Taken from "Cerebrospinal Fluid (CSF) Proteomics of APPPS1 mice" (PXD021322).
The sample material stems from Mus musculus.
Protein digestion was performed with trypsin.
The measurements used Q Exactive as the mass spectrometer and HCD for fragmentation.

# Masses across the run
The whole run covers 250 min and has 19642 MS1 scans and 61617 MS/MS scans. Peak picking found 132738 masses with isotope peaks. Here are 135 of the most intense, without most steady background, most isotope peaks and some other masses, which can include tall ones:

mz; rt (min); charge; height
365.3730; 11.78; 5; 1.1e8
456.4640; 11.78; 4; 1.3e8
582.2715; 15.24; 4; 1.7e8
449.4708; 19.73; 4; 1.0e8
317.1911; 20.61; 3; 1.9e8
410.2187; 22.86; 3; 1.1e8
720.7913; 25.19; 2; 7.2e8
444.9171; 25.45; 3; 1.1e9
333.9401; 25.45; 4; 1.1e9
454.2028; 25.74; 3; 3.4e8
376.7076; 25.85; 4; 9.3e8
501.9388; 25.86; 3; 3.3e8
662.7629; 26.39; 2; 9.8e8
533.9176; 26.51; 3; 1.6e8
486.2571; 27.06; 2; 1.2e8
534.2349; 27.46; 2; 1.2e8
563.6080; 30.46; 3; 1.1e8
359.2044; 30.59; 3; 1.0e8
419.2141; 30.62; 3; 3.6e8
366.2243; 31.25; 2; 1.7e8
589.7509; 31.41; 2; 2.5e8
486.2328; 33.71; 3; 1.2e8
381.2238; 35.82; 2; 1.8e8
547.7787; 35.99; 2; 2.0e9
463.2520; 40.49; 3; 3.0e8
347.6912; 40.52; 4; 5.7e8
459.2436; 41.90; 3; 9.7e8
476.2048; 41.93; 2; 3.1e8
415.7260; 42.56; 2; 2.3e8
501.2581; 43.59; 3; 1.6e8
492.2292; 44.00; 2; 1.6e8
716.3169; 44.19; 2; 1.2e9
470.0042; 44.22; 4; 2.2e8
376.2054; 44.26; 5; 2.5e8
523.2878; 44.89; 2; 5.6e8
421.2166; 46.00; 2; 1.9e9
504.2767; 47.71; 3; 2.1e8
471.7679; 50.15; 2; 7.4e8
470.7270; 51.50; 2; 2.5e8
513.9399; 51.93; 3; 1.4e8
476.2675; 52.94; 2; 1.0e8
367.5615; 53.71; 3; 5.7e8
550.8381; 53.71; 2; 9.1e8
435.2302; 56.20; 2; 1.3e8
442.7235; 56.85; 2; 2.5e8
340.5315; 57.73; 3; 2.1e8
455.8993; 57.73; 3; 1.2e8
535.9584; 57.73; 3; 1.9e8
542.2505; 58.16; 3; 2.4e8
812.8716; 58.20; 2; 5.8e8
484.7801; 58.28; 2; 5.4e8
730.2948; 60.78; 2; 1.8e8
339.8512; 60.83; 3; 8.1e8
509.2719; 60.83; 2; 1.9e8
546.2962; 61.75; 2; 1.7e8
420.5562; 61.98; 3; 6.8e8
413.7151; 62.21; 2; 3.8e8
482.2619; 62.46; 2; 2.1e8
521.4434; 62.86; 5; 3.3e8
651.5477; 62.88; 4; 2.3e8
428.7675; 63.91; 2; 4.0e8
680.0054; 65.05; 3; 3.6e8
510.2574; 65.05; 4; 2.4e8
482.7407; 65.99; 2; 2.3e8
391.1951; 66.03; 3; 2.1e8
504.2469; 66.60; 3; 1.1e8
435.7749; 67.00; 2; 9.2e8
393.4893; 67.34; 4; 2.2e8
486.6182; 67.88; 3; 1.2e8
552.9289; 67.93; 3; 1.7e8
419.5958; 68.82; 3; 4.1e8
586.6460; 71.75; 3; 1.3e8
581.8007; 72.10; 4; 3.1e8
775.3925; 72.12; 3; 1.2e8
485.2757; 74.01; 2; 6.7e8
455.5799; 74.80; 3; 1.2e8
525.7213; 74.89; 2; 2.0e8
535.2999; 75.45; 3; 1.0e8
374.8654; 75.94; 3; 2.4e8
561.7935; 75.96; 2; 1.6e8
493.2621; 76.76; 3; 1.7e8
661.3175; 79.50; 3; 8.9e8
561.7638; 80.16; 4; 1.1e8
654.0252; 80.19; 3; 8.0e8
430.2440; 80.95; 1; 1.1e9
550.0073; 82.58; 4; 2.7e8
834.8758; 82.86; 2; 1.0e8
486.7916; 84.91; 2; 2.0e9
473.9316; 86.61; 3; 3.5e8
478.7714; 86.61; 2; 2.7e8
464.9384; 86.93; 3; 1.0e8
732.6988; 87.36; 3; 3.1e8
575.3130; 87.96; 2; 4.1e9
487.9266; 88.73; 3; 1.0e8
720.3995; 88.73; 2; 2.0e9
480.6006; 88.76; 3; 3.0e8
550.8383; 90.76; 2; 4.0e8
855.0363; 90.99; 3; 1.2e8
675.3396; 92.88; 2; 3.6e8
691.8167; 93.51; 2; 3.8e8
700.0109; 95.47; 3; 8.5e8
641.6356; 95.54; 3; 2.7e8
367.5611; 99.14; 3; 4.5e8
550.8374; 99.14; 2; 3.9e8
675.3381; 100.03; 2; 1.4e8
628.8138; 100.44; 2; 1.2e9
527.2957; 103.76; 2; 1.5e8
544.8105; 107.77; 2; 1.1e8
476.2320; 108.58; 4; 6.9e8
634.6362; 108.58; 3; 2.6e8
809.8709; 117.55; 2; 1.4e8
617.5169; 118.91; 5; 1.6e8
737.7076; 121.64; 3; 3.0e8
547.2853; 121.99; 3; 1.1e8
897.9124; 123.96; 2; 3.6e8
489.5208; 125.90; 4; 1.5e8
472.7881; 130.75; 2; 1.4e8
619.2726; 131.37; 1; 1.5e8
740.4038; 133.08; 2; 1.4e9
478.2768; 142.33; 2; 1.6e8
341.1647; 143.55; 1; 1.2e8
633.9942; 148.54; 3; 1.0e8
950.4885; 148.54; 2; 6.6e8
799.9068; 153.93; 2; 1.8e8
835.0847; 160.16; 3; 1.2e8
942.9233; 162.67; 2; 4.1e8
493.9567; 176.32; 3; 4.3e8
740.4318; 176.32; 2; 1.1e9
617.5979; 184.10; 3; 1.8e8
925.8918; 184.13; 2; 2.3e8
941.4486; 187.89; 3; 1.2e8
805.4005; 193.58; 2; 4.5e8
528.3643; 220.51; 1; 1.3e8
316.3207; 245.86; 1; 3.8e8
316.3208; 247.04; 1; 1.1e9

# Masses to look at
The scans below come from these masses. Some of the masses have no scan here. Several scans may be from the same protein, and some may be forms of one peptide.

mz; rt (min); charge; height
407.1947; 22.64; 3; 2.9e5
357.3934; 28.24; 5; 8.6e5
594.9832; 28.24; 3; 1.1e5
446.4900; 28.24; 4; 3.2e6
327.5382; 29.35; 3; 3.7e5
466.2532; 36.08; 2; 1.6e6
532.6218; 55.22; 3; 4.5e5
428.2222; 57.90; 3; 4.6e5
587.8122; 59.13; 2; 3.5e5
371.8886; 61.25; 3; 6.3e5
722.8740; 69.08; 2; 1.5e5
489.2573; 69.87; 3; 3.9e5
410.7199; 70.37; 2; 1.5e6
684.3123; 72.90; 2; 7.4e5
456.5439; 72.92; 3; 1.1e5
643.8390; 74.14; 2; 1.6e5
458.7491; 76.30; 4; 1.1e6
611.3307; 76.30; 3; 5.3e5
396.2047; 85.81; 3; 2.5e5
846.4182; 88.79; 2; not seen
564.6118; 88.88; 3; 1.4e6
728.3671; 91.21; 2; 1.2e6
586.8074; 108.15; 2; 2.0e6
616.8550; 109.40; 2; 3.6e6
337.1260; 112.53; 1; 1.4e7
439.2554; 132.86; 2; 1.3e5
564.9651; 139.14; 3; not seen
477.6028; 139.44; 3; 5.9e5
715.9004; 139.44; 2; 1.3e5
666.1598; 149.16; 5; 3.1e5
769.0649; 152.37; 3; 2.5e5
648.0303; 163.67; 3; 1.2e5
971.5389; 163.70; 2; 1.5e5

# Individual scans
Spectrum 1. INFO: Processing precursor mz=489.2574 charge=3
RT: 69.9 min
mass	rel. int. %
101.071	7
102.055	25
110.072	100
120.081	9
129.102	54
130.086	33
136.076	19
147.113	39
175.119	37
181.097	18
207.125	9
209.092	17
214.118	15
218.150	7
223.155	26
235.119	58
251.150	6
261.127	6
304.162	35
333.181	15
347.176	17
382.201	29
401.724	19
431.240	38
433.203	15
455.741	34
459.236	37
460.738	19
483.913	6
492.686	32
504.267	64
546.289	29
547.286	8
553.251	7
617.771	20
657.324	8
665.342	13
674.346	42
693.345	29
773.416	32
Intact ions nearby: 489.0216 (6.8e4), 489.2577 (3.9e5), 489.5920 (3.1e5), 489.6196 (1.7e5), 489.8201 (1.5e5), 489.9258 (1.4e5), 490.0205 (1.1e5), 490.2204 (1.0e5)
Ions assigned:
175.119 y1
304.162 y2
433.203 y3
546.289 y4
674.346 y5
773.416 y6
455.741 y7^2
504.267 y8^2
382.201 y9^3
209.092 b2
459.236 b4
693.345 b6
347.176 b6^2
460.738 b8^2
657.324 y5-NH3
181.097 a2
431.240 a4
207.125 HP-CO internal
223.155 LH-CO internal
235.119 HP internal
251.150 LH internal
101.071 imm Q
102.055 imm E
110.072 imm H
Peptide candidates:
  (pyro)-QPLHPHVQLEER: 0.99
Source protein: Lymphocyte activation gene 3 protein (Lag3, Q61790)

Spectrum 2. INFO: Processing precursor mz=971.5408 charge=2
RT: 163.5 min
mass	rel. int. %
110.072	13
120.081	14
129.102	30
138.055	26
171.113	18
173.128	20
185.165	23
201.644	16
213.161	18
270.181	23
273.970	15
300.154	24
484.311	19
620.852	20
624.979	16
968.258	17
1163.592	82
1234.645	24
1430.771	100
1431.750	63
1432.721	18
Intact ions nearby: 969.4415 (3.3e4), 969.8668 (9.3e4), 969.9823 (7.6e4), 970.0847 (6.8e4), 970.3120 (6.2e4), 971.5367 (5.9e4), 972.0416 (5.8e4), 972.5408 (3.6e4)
Ions assigned:
1163.592 y11
1234.645 y12
1430.771 y14
213.161 b2
270.181 b3
185.165 a2
171.113 LG internal
300.154 GLE internal
Peptide candidates:
  VLGLEPVAPLTVYAAEGSR: 0.90
Source protein: Lymphocyte activation gene 3 protein (Lag3, Q61790)

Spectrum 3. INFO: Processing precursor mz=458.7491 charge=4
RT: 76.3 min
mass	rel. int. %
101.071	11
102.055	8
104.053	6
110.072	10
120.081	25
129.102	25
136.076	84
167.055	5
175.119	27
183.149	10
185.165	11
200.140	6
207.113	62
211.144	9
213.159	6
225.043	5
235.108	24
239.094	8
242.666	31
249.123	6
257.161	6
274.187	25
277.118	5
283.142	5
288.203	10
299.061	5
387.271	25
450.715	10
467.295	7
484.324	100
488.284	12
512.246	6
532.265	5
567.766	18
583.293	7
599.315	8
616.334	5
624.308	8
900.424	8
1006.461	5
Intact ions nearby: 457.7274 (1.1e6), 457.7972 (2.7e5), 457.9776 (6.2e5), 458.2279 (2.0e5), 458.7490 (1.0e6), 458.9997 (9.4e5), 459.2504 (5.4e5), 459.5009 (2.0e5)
Ions assigned:
175.119 y1
274.187 y2
387.271 y3
484.324 y4
242.666 y4^2
235.108 b2
1006.461 b8
567.766 b9^2
624.308 b10^2
257.161 y2-NH3
467.295 y4-NH3
207.113 a2
183.149 PL-CO internal
185.165 LV-CO internal
211.144 PL internal
213.159 LV internal
249.123 FE-CO internal
277.118 FE internal
101.071 imm Q
102.055 imm E
110.072 imm H
120.081 imm F
136.076 imm Y
Peptide candidates:
  AYFEKTHEQLTPLVR: 0.99
Source protein: Apolipoprotein A-II (Apoa2, P09813)

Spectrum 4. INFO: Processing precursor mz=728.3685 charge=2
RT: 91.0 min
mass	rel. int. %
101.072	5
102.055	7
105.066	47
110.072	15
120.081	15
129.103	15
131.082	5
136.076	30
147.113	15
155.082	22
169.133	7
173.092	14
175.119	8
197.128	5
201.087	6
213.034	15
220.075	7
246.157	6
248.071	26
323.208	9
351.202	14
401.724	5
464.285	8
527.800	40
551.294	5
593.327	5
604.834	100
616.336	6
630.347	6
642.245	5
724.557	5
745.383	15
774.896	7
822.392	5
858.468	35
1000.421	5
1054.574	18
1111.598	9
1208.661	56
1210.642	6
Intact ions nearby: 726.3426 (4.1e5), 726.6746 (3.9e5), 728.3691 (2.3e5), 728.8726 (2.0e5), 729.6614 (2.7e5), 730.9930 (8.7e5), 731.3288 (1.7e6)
Ions assigned:
175.119 y1
246.157 y2
616.336 y5
745.383 y6
858.468 y7
1054.574 y9
527.800 y9^2
1111.598 y10
1208.661 y11
604.834 y11^2
248.071 b2
822.392 b8-H2O
220.075 a2
155.082 PG internal
169.133 PV-CO internal
173.092 EA-CO internal
197.128 PV internal
201.087 EA internal
351.202 PGPV internal
464.285 PGPVL internal
593.327 PGPVLE internal
101.072 imm Q
102.055 imm E
Peptide candidates:
  SC(cam)PGPVLEIQEAR: 0.99
Source protein: Lymphocyte activation gene 3 protein (Lag3, Q61790)

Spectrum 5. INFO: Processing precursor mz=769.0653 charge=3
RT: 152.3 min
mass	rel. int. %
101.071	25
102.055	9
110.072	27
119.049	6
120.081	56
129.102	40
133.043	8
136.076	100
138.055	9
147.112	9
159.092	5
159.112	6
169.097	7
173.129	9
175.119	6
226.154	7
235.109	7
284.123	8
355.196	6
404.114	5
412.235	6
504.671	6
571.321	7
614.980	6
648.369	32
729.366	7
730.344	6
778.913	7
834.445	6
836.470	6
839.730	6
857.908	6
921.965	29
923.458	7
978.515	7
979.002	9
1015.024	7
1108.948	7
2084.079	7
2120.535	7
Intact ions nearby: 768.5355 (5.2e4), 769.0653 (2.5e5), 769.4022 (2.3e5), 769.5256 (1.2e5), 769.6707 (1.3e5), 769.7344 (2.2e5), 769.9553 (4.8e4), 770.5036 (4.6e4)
Ions assigned: none made
Peptide candidates: unidentified

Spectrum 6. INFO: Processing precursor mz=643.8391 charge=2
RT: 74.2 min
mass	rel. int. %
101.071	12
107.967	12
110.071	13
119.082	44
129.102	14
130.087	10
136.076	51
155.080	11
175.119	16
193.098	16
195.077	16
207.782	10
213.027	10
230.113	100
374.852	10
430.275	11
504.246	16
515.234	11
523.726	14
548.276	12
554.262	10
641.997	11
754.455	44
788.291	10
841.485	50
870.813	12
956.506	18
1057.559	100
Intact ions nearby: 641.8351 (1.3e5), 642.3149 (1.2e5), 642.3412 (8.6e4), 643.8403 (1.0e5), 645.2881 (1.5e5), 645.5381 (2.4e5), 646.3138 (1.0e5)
Ions assigned:
175.119 y1
430.275 y4
754.455 y7
841.485 y8
956.506 y9
1057.559 y10
230.113 b2
101.071 imm Q
Peptide candidates:
  TQTDSPLNGVVR: 0.99
Source protein: Vascular cell adhesion protein 1 (Vcam1, P29533)

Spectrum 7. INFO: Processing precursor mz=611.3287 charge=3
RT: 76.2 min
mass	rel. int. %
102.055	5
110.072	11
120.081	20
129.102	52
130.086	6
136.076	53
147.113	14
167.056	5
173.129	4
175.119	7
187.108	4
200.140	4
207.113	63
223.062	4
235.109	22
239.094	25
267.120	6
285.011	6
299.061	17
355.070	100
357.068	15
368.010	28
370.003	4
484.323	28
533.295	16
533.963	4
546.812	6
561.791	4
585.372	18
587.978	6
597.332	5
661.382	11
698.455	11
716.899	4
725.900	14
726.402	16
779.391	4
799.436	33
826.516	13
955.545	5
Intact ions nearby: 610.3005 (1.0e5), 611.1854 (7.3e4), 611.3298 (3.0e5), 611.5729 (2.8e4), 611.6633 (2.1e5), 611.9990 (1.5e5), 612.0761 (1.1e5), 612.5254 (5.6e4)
Same neutral mass as scan 3, in a different charge state and at about the same time. Shared peaks include scan 3's b2, y1 and y4.
Ions assigned:
175.119 y1
484.323 y4
585.372 y5
698.455 y6
826.516 y7
955.545 y8
546.812 y9^2
597.332 y10^2
661.382 y11^2
725.900 y12^2
799.436 y13^2
533.295 y13^3
235.109 b2
716.899 y12-H2O^2
207.113 a2
102.055 imm E
110.072 imm H
120.081 imm F
136.076 imm Y
726.402 y12^2 isotope
Peptide candidates:
  AYFEKTHEQLTPLVR: 0.99
Source protein: Apolipoprotein A-II (Apoa2, P09813)

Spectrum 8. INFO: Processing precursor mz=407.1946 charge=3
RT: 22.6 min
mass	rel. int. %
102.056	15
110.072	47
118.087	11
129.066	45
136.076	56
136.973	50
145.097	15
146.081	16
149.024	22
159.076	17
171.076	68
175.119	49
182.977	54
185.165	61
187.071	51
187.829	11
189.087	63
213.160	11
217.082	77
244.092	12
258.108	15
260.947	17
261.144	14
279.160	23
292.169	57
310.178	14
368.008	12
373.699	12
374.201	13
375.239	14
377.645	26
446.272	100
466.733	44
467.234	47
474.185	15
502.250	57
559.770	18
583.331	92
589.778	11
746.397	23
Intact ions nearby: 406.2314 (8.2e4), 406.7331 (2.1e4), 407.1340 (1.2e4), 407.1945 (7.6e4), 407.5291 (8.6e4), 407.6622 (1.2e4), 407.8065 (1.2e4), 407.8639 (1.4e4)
Ions assigned:
175.119 y1
375.239 y3
446.272 y4
583.331 y5
292.169 y5^2
746.397 y6
373.699 y6^2
466.733 y8^2
502.250 y9^2
559.770 y10^2
217.082 b2
474.185 b5
189.087 a2
129.066 AG internal
159.076 DA-CO internal
187.071 DA internal
244.092 DAG internal
258.108 AGE internal
102.056 imm E
110.072 imm H
136.076 imm Y
467.234 y8^2 isotope
Peptide candidates:
  TDAGEYHATVR: 0.99
Source protein: Lymphocyte activation gene 3 protein (Lag3, Q61790)

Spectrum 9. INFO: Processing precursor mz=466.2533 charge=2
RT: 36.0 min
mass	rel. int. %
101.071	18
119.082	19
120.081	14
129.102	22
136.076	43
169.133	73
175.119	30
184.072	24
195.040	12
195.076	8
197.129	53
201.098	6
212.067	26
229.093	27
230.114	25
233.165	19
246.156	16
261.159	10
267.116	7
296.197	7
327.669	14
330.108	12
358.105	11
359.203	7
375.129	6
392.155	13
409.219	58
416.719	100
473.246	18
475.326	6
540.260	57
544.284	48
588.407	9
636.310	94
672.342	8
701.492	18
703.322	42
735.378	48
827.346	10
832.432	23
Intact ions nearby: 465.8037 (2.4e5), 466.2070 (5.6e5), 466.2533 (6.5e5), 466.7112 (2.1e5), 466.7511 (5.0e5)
Ions assigned:
175.119 y1
359.203 y3
473.246 y4
636.310 y5
735.378 y6
832.432 y7
416.719 y7^2
197.129 b2
296.197 b3
169.133 a2
136.076 imm Y
Peptide candidates:
  VPVYNSPR: 0.99
Source protein: Lymphocyte activation gene 3 protein (Lag3, Q61790)
Likely interfering peptide: NNYMYAR/2 at m/z 466.21, with b2 229.093, y2 246.156, b3 392.155, y3 409.219, y4 540.260, y5 703.322

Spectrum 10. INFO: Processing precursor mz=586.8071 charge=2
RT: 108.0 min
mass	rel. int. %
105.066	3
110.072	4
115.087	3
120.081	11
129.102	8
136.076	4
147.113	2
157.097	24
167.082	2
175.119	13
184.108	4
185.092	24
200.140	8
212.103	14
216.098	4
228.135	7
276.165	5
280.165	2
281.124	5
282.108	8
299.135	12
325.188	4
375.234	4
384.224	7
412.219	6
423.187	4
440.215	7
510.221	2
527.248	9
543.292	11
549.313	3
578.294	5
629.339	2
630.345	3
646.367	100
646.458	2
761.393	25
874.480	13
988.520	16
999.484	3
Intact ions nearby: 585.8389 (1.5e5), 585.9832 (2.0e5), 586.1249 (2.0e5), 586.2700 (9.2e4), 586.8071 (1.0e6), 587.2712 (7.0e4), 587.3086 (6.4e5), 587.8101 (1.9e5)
Ions assigned:
175.119 y1
549.313 y4
646.367 y5
761.393 y6
874.480 y7
988.520 y8
543.292 y9^2
185.092 b2
299.135 b3
412.219 b4
527.248 b5
629.339 y5-NH3
167.082 b2-H2O
281.124 b3-H2O
282.108 b3-NH3
510.221 b5-NH3
157.097 a2
384.224 a4
578.294 prec-NH3^2
184.108 PN-CO internal
200.140 NL-CO internal
212.103 PN internal
228.135 NL internal
325.188 PNL internal
440.215 PNLD internal
120.081 imm F
Peptide candidates:
  SPNLDPNFLR: 0.99
Source protein: Lymphocyte activation gene 3 protein (Lag3, Q61790)

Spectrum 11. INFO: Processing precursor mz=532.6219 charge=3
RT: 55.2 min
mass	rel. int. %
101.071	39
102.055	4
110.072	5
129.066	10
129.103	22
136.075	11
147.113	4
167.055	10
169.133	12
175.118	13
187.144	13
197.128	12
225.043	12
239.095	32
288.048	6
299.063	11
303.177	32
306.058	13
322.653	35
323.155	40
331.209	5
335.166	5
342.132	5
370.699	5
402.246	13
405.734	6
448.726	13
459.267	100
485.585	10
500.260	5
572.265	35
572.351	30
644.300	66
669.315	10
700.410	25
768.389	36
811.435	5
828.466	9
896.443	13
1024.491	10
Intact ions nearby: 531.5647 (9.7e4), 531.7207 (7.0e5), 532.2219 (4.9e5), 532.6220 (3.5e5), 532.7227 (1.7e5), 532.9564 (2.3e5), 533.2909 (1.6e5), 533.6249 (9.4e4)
Ions assigned:
175.118 y1
331.209 y3
402.246 y4
459.267 y5
572.351 y6
700.410 y7
828.466 y8
572.265 b5
669.315 b6
335.166 b6^2
768.389 b7
896.443 b8
448.726 b8^2
1024.491 b9
811.435 y8-NH3
129.066 GA internal
169.133 PV-CO internal
197.128 PV internal
101.071 imm Q
102.055 imm E
Peptide candidates:
  KGEQEPVQQLGAVGR: 0.99
Source protein: Immunoglobulin superfamily member 1 (Igsf1, Q7TQA1)

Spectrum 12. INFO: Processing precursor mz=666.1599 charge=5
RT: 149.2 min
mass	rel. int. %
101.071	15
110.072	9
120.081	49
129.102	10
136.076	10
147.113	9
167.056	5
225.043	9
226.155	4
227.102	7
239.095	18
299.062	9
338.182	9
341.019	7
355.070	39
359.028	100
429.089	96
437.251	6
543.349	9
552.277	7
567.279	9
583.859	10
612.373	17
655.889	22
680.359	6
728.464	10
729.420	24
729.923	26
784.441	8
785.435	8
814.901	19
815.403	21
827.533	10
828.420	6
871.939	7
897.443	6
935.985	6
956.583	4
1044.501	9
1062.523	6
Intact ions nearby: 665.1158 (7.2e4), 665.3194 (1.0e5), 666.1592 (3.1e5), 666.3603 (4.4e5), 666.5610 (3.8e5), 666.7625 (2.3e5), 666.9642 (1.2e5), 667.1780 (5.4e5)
Ions assigned:
147.113 y1
543.349 y5
728.464 y7
827.533 y8
956.583 y9
583.859 y11^2
612.373 y12^2
655.889 y13^2
729.420 y14^2
338.182 b3
437.251 b4
552.277 b5
828.420 b7
1062.523 b9
814.901 b14^2
129.102 y1-H2O
784.441 y15-H2O^2
897.443 b8-H2O
567.279 PKDPE internal
680.359 PKDPEI internal
101.071 imm Q
110.072 imm H
120.081 imm F
136.076 imm Y
729.923 y14^2 isotope
815.403 b14^2 isotope
Peptide candidates:
  SIHVDIYSFPKDPEIQFSGPLEVGKPVTVK: 0.99
Source protein: Vascular cell adhesion protein 1 (Vcam1, P29533)

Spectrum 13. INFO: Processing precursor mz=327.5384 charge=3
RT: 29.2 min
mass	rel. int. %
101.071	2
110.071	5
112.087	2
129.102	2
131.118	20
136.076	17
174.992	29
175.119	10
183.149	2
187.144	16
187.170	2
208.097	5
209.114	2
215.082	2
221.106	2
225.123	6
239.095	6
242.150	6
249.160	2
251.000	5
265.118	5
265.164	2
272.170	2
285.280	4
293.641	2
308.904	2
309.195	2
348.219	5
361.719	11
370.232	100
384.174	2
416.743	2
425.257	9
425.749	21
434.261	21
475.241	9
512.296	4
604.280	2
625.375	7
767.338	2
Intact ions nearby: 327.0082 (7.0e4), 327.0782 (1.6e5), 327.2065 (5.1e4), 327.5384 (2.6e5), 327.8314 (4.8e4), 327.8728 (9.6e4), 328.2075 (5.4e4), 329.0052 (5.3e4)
Ions assigned:
175.119 y1
272.170 y2
265.164 y4^2
370.232 y6^2
434.261 y7^2
242.150 b2
512.296 y4-NH3
625.375 y5-NH3
361.719 y6-NH3^2
425.257 y7-H2O^2
425.749 y7-NH3^2
225.123 b2-NH3
101.071 imm Q
112.087 imm R-NH3
Peptide candidates:
  IQPLRTPR: 0.85
Source protein: Receptor-type tyrosine-protein phosphatase delta (Ptprd, Q64487) (or a close relative)

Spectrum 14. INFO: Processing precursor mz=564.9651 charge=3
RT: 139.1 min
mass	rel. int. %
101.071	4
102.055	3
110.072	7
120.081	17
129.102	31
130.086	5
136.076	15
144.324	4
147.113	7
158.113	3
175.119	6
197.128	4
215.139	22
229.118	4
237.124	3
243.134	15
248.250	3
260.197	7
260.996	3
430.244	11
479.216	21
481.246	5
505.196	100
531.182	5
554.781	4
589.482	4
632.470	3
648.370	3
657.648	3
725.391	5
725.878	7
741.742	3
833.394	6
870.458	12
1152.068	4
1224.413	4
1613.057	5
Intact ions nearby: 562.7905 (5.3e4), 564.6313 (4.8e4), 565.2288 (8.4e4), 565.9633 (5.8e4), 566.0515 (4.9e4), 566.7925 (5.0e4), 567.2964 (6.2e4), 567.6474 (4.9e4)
Ions assigned:
175.119 y1
833.394 y7
481.246 y8^2
554.781 y9^2
243.134 b2
430.244 b7^2
215.139 a2
101.071 imm Q
102.055 imm E
120.081 imm F
Peptide candidates:
  LEIDLFKGDQLMNR at M+1: 0.90
Source protein: Vascular cell adhesion protein 1 (Vcam1, P29533)

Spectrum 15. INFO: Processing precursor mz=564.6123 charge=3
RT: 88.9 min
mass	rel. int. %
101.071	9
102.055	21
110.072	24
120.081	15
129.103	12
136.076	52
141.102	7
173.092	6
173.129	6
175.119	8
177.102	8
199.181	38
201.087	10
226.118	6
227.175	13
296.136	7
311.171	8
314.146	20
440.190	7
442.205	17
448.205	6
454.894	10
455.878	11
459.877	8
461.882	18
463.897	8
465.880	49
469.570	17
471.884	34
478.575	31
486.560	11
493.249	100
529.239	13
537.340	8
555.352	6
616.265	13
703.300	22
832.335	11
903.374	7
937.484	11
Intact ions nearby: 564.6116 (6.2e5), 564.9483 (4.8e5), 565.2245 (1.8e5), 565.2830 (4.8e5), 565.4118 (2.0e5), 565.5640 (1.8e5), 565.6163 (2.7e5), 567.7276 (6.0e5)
Ions assigned:
314.146 y3
442.205 y5
529.239 y6
616.265 y7
703.300 y8
832.335 y9
903.374 y10
227.175 b2
555.352 b6
296.136 y3-H2O
537.340 b6-H2O
199.181 a2
102.055 imm E
110.072 imm H
136.076 imm Y
Peptide candidates:
  LLGATVYAAESSSGAHSA: 0.99
Source protein: Lymphocyte activation gene 3 protein (Lag3, Q61790)

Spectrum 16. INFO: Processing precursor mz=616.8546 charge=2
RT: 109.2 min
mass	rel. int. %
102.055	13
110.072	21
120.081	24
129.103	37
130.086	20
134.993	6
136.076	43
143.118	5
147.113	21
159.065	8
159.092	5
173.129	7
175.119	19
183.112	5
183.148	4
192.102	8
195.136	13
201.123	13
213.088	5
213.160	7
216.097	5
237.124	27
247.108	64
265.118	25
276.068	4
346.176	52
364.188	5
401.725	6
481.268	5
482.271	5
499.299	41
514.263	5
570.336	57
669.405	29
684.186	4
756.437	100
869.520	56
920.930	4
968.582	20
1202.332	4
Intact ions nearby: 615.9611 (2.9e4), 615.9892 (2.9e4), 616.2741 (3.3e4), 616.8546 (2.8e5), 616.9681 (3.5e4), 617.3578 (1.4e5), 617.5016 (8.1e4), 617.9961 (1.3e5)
Ions assigned:
175.119 y1
499.299 y5
570.336 y6
669.405 y7
756.437 y8
869.520 y9
968.582 y10
265.118 b2
364.188 b3
482.271 y5-NH3
247.108 b2-H2O
346.176 b3-H2O
237.124 a2
173.129 TV-CO internal
183.112 TV-H2O internal
201.123 TV internal
213.160 VL internal
136.076 imm Y
Peptide candidates:
  YTVLSVAPGGLR: 0.99
Source protein: Lymphocyte activation gene 3 protein (Lag3, Q61790)

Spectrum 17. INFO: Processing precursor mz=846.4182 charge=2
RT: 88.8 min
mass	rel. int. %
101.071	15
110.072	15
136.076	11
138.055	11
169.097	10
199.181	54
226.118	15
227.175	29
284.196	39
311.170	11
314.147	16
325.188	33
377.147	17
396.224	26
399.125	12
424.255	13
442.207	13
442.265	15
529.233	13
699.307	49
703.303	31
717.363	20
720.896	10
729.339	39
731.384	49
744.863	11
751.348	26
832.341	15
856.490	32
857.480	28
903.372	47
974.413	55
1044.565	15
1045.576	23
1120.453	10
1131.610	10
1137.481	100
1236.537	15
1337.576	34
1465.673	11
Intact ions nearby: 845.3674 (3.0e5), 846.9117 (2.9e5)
Same neutral mass as scan 15, in a different charge state and at about the same time. Recurring here: scan 15's b2, y3, y5, y6, y8, y9 and y10.
Ions assigned:
314.147 y3
442.207 y5
529.233 y6
703.303 y8
832.341 y9
903.372 y10
974.413 y11
1137.481 y12
1236.537 y13
1337.576 y14
1465.673 y16
227.175 b2
284.196 b3
199.181 a2
110.072 imm H
136.076 imm Y
Peptide candidates:
  LLGATVYAAESSSGAHSA: 0.99
Source protein: Lymphocyte activation gene 3 protein (Lag3, Q61790)

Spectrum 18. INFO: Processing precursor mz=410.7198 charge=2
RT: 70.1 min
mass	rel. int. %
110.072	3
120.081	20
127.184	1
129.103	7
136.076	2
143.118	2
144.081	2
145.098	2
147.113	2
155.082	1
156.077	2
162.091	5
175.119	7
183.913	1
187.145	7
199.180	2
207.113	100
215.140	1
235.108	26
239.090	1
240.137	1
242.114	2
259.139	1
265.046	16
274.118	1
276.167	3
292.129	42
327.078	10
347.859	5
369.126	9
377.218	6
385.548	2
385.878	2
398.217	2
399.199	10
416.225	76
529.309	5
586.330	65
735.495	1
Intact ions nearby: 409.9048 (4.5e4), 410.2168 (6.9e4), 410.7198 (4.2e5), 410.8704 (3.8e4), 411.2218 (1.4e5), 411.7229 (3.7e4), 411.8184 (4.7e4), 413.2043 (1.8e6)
Ions assigned:
175.119 y1
416.225 y4
529.309 y5
586.330 y6
235.108 b2
292.129 b3
398.217 y4-H2O
399.199 y4-NH3
274.118 b3-H2O
207.113 a2
155.082 PG internal
242.114 PGS internal
120.081 imm F
Peptide candidates:
  SFGLPGSR: 0.95
Source protein: Lymphocyte activation gene 3 protein (Lag3, Q61790)

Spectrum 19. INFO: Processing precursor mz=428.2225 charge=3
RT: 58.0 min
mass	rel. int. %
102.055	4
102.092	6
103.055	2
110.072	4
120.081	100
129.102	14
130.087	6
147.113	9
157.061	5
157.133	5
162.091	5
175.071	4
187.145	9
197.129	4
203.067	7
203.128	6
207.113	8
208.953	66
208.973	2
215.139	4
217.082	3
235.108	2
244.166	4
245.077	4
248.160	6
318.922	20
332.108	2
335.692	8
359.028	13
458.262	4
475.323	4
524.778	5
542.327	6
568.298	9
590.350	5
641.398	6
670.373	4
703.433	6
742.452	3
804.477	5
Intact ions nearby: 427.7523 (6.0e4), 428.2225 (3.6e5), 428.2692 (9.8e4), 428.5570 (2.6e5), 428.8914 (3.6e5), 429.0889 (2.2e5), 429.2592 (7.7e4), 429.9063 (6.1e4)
Ions assigned:
147.113 y1
248.160 y2
475.323 y4
590.350 y5
703.433 y6
804.477 y7
524.778 y9^2
568.298 y10^2
235.108 b2
129.102 y1-H2O
130.087 y1-NH3
458.262 y8-H2O^2
207.113 a2
175.071 SD-CO internal
187.145 TL-CO internal
197.129 TL-H2O internal
203.067 SD internal
215.139 TL internal
217.082 DE-CO internal
245.077 DE internal
332.108 SDE internal
102.055 imm E
120.081 imm F
Peptide candidates:
  FSDETLDKVTK: 0.99
Source protein: Spondin-1 (Spon1, Q8VCC9)

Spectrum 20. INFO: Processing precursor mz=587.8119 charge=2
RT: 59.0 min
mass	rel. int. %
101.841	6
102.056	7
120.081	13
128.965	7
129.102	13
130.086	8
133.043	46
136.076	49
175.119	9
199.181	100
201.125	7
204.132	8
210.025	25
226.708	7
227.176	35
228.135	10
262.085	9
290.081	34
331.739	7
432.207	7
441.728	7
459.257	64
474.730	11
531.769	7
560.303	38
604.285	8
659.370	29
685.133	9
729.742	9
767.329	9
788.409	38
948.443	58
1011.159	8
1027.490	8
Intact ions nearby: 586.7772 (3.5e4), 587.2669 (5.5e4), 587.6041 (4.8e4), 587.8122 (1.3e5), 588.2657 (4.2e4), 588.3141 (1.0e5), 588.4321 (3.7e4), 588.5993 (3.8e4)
Ions assigned:
204.132 y2
459.257 y5
560.303 y6
659.370 y7
788.409 y8
948.443 y9
474.730 y9^2
227.176 b2
129.102 y1-H2O
130.086 y1-NH3
199.181 a2
262.085 C(cam)E-CO internal
290.081 C(cam)E internal
102.056 imm E
133.043 imm C(cam)
Peptide candidates:
  LLC(cam)EVTPASGK: 0.99
Source protein: Lymphocyte activation gene 3 protein (Lag3, Q61790)

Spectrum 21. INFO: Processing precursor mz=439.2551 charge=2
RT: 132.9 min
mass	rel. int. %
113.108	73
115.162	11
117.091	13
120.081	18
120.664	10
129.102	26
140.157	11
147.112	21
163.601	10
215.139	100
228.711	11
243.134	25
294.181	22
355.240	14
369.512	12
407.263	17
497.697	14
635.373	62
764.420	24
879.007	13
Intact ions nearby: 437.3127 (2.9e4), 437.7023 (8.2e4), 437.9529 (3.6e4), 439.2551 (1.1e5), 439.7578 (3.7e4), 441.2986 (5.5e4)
Ions assigned:
147.112 y1
294.181 y2
407.263 y3
635.373 y5
764.420 y6
243.134 b2
129.102 y1-H2O
215.139 a2
120.081 imm F
Peptide candidates:
  LEIDLFK: 0.98
Source protein: Vascular cell adhesion protein 1 (Vcam1, P29533)

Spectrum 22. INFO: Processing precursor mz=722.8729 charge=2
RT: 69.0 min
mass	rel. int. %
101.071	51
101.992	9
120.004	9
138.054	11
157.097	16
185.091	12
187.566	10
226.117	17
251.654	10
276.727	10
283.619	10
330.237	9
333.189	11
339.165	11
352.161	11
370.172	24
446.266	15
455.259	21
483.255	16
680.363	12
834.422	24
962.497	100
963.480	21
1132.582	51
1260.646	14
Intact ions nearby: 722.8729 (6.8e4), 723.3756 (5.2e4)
Ions assigned:
333.189 y3
446.266 y4
834.422 y8
962.497 y10
1132.582 y12
1260.646 y13
185.091 b2
370.172 b4
483.255 b5
352.161 b4-H2O
157.097 a2
455.259 a5
226.117 PQ internal
101.071 imm Q
Peptide candidates:
  SPQGLGASTAEISAR: 0.99
Source protein: Receptor-type tyrosine-protein phosphatase delta (Ptprd, Q64487)

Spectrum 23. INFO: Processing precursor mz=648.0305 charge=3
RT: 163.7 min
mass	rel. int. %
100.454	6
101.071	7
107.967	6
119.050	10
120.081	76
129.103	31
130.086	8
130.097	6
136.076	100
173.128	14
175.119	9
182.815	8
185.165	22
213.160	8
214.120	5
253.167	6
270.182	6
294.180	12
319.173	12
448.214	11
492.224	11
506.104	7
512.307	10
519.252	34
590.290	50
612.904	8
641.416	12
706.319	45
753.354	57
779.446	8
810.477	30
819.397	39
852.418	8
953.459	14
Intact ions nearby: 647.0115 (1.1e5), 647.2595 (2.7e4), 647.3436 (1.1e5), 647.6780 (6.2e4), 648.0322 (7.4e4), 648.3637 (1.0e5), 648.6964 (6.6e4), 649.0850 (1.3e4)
Ions assigned:
175.119 y1
319.173 y3
448.214 y4
519.252 y5
590.290 y6
753.354 y7
852.418 y8
213.160 b2
270.182 b3
512.307 b5
185.165 a2
136.076 imm Y
Peptide candidates:
  VLGLEPVAPLTVYAAEGSR: 0.90
Source protein: Lymphocyte activation gene 3 protein (Lag3, Q61790)

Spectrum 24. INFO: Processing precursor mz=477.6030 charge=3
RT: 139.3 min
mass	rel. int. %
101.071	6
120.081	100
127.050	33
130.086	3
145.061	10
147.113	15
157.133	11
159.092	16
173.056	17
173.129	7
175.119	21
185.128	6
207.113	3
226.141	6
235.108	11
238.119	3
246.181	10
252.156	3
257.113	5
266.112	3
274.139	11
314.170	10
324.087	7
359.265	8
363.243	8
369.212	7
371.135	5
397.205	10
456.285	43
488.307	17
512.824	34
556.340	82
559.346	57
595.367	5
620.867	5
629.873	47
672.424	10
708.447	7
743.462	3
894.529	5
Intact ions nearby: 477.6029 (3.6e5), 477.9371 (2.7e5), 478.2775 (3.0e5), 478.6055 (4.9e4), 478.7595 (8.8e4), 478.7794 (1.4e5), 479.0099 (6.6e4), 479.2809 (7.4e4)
Ions assigned:
175.119 y1
363.243 y6^2
512.824 y8^2
556.340 y9^2
629.873 y10^2
173.056 b2
595.367 y5-NH3
708.447 y6-NH3
894.529 y7-NH3
620.867 y10-H2O^2
145.061 a2
157.133 AL-CO internal
185.128 AL internal
207.113 FS-CO internal
235.108 FS internal
120.081 imm F
159.092 imm W
Peptide candidates:
  GDFSLWLRPALR: 0.99
Source protein: Lymphocyte activation gene 3 protein (Lag3, Q61790)

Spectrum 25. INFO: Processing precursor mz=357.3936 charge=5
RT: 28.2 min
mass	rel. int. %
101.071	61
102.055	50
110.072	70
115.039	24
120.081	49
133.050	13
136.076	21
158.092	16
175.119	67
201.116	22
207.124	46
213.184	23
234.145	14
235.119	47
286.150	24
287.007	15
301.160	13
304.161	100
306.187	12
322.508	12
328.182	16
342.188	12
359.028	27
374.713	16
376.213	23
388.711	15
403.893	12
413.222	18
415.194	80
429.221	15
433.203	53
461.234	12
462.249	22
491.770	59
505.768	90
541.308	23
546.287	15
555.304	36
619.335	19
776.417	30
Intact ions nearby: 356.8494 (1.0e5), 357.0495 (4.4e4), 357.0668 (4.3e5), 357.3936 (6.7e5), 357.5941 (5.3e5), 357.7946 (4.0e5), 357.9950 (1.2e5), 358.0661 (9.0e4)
Compared with scan 1, this peptide measures about 317.18 Da heavier. Shared peaks include that scan's y1, y2, y3 and y4. Moved by the same mass, divided by the ion's charge: that scan's b4 to 776.417 (b7 here), b6^2 to 505.768 (b9^2 here), b8^2 to 619.335 (b11^2 here).
Ions assigned:
175.119 y1
304.161 y2
433.203 y3
546.287 y4
301.160 b3
429.221 b4
776.417 b7
388.711 b7^2
505.768 b9^2
555.304 b10^2
619.335 b11^2
413.222 b11^3
158.092 y1-NH3
286.150 y2-H2O
415.194 y3-H2O
207.124 HP-CO internal
235.119 HP internal
342.188 GRQ internal
462.249 PHVQ internal
101.071 imm Q
102.055 imm E
110.072 imm H
Peptide candidates:
  SGRQPLHPHVQLEER: 0.99
Source protein: Lymphocyte activation gene 3 protein (Lag3, Q61790)

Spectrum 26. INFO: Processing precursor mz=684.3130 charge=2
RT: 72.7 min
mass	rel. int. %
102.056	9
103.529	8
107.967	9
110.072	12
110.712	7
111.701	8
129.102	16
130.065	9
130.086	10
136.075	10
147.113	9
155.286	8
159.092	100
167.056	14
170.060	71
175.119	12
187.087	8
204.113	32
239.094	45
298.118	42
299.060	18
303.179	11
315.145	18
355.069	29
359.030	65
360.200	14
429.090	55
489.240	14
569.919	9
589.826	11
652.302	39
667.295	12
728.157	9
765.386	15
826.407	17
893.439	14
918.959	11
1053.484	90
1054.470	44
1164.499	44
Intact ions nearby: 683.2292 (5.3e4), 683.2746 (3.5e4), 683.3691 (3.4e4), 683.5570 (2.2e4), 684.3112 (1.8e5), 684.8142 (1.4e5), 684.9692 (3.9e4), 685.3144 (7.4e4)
Ions assigned:
175.119 y1
303.179 y2
360.200 y3
489.240 y4
652.302 y5
765.386 y6
893.439 y7
1053.484 y8
315.145 b2
1164.499 y9-NH3
298.118 b2-NH3
102.056 imm E
136.075 imm Y
159.092 imm W
Peptide candidates:
  WQC(cam)QLYEGQR: 0.99
Source protein: Lymphocyte activation gene 3 protein (Lag3, Q61790)

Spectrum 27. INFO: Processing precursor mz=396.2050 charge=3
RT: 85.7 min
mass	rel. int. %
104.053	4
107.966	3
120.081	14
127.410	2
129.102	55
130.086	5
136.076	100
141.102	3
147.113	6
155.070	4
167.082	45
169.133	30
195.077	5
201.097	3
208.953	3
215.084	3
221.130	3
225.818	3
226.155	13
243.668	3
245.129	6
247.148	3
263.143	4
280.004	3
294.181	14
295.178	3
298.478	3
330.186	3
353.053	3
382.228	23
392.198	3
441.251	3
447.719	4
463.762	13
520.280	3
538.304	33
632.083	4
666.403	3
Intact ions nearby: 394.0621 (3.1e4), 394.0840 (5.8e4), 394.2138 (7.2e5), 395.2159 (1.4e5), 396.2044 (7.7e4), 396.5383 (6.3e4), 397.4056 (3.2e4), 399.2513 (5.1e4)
Ions assigned:
147.113 y1
294.181 y2
441.251 y3
221.130 y3^2
538.304 y4
666.403 y5
382.228 y6^2
463.762 y7^2
129.102 y1-H2O
130.086 y1-NH3
226.155 PK internal
245.129 PF internal
392.198 PFF internal
104.053 imm M
120.081 imm F
136.076 imm Y
Peptide candidates:
  EMYPKPFFK: 0.99
Source protein: Immunoglobulin superfamily member 1 (Igsf1, Q7TQA1)

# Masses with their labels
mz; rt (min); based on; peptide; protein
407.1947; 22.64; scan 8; TDAGEYHATVR; Lag3
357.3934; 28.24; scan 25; SGRQPLHPHVQLEER; Lag3
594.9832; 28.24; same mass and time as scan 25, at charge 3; SGRQPLHPHVQLEER; Lag3
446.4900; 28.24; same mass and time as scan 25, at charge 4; SGRQPLHPHVQLEER; Lag3
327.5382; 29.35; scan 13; IQPLRTPR; Ptprd (or a close relative)
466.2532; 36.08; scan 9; VPVYNSPR; Lag3
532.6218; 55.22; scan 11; KGEQEPVQQLGAVGR; Igsf1
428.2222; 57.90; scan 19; FSDETLDKVTK; Spon1
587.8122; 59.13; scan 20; LLC(cam)EVTPASGK; Lag3
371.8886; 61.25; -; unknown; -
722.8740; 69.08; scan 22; SPQGLGASTAEISAR; Ptprd
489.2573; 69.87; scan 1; (pyro)-QPLHPHVQLEER; Lag3
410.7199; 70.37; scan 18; SFGLPGSR; Lag3
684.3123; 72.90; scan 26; WQC(cam)QLYEGQR; Lag3
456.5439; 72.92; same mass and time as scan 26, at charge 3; WQC(cam)QLYEGQR; Lag3
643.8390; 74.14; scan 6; TQTDSPLNGVVR; Vcam1
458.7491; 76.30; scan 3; AYFEKTHEQLTPLVR; Apoa2
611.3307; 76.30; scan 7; AYFEKTHEQLTPLVR; Apoa2
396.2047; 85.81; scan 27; EMYPKPFFK; Igsf1
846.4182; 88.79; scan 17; LLGATVYAAESSSGAHSA; Lag3
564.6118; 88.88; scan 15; LLGATVYAAESSSGAHSA; Lag3
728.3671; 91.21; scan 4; SC(cam)PGPVLEIQEAR; Lag3
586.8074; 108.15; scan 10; SPNLDPNFLR; Lag3
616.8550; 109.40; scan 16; YTVLSVAPGGLR; Lag3
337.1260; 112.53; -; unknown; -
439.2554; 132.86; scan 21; LEIDLFK; Vcam1
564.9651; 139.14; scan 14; LEIDLFKGDQLMNR at M+1; Vcam1
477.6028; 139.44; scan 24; GDFSLWLRPALR; Lag3
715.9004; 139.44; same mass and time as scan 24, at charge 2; GDFSLWLRPALR; Lag3
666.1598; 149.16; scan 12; SIHVDIYSFPKDPEIQFSGPLEVGKPVTVK; Vcam1
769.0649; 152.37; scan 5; unknown; -
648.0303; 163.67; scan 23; VLGLEPVAPLTVYAAEGSR; Lag3
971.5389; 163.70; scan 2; VLGLEPVAPLTVYAAEGSR; Lag3

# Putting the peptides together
- Scans 1, 2, 4, 8, 9, 10, 15, 16, 17, 18, 20, 23, 24, 25 and 26: 13 peptides of Lymphocyte activation gene 3 protein (Lag3, Q61790). These scans cover residues 48-57, 95-121, 126-148, 205-212, 253-271, 351-358, 361-371, 385-397 and 403-430 of its 521 residues.
- Scans 6, 12, 14 and 21: 4 peptides of Vascular cell adhesion protein 1 (Vcam1, P29533). These scans cover residues 107-136, 148-161 and 349-360 of its 739 residues.
- Scans 11 and 27: 2 peptides of Immunoglobulin superfamily member 1 (Igsf1, Q7TQA1). These scans cover residues 698-712 and 755-763 of its 1317 residues.
- Scans 13 and 22: 2 peptides of Receptor-type tyrosine-protein phosphatase delta (Ptprd, Q64487). These scans cover residues 84-91 and 589-603 of its 1912 residues. 1 of the peptides could also come from a close relative.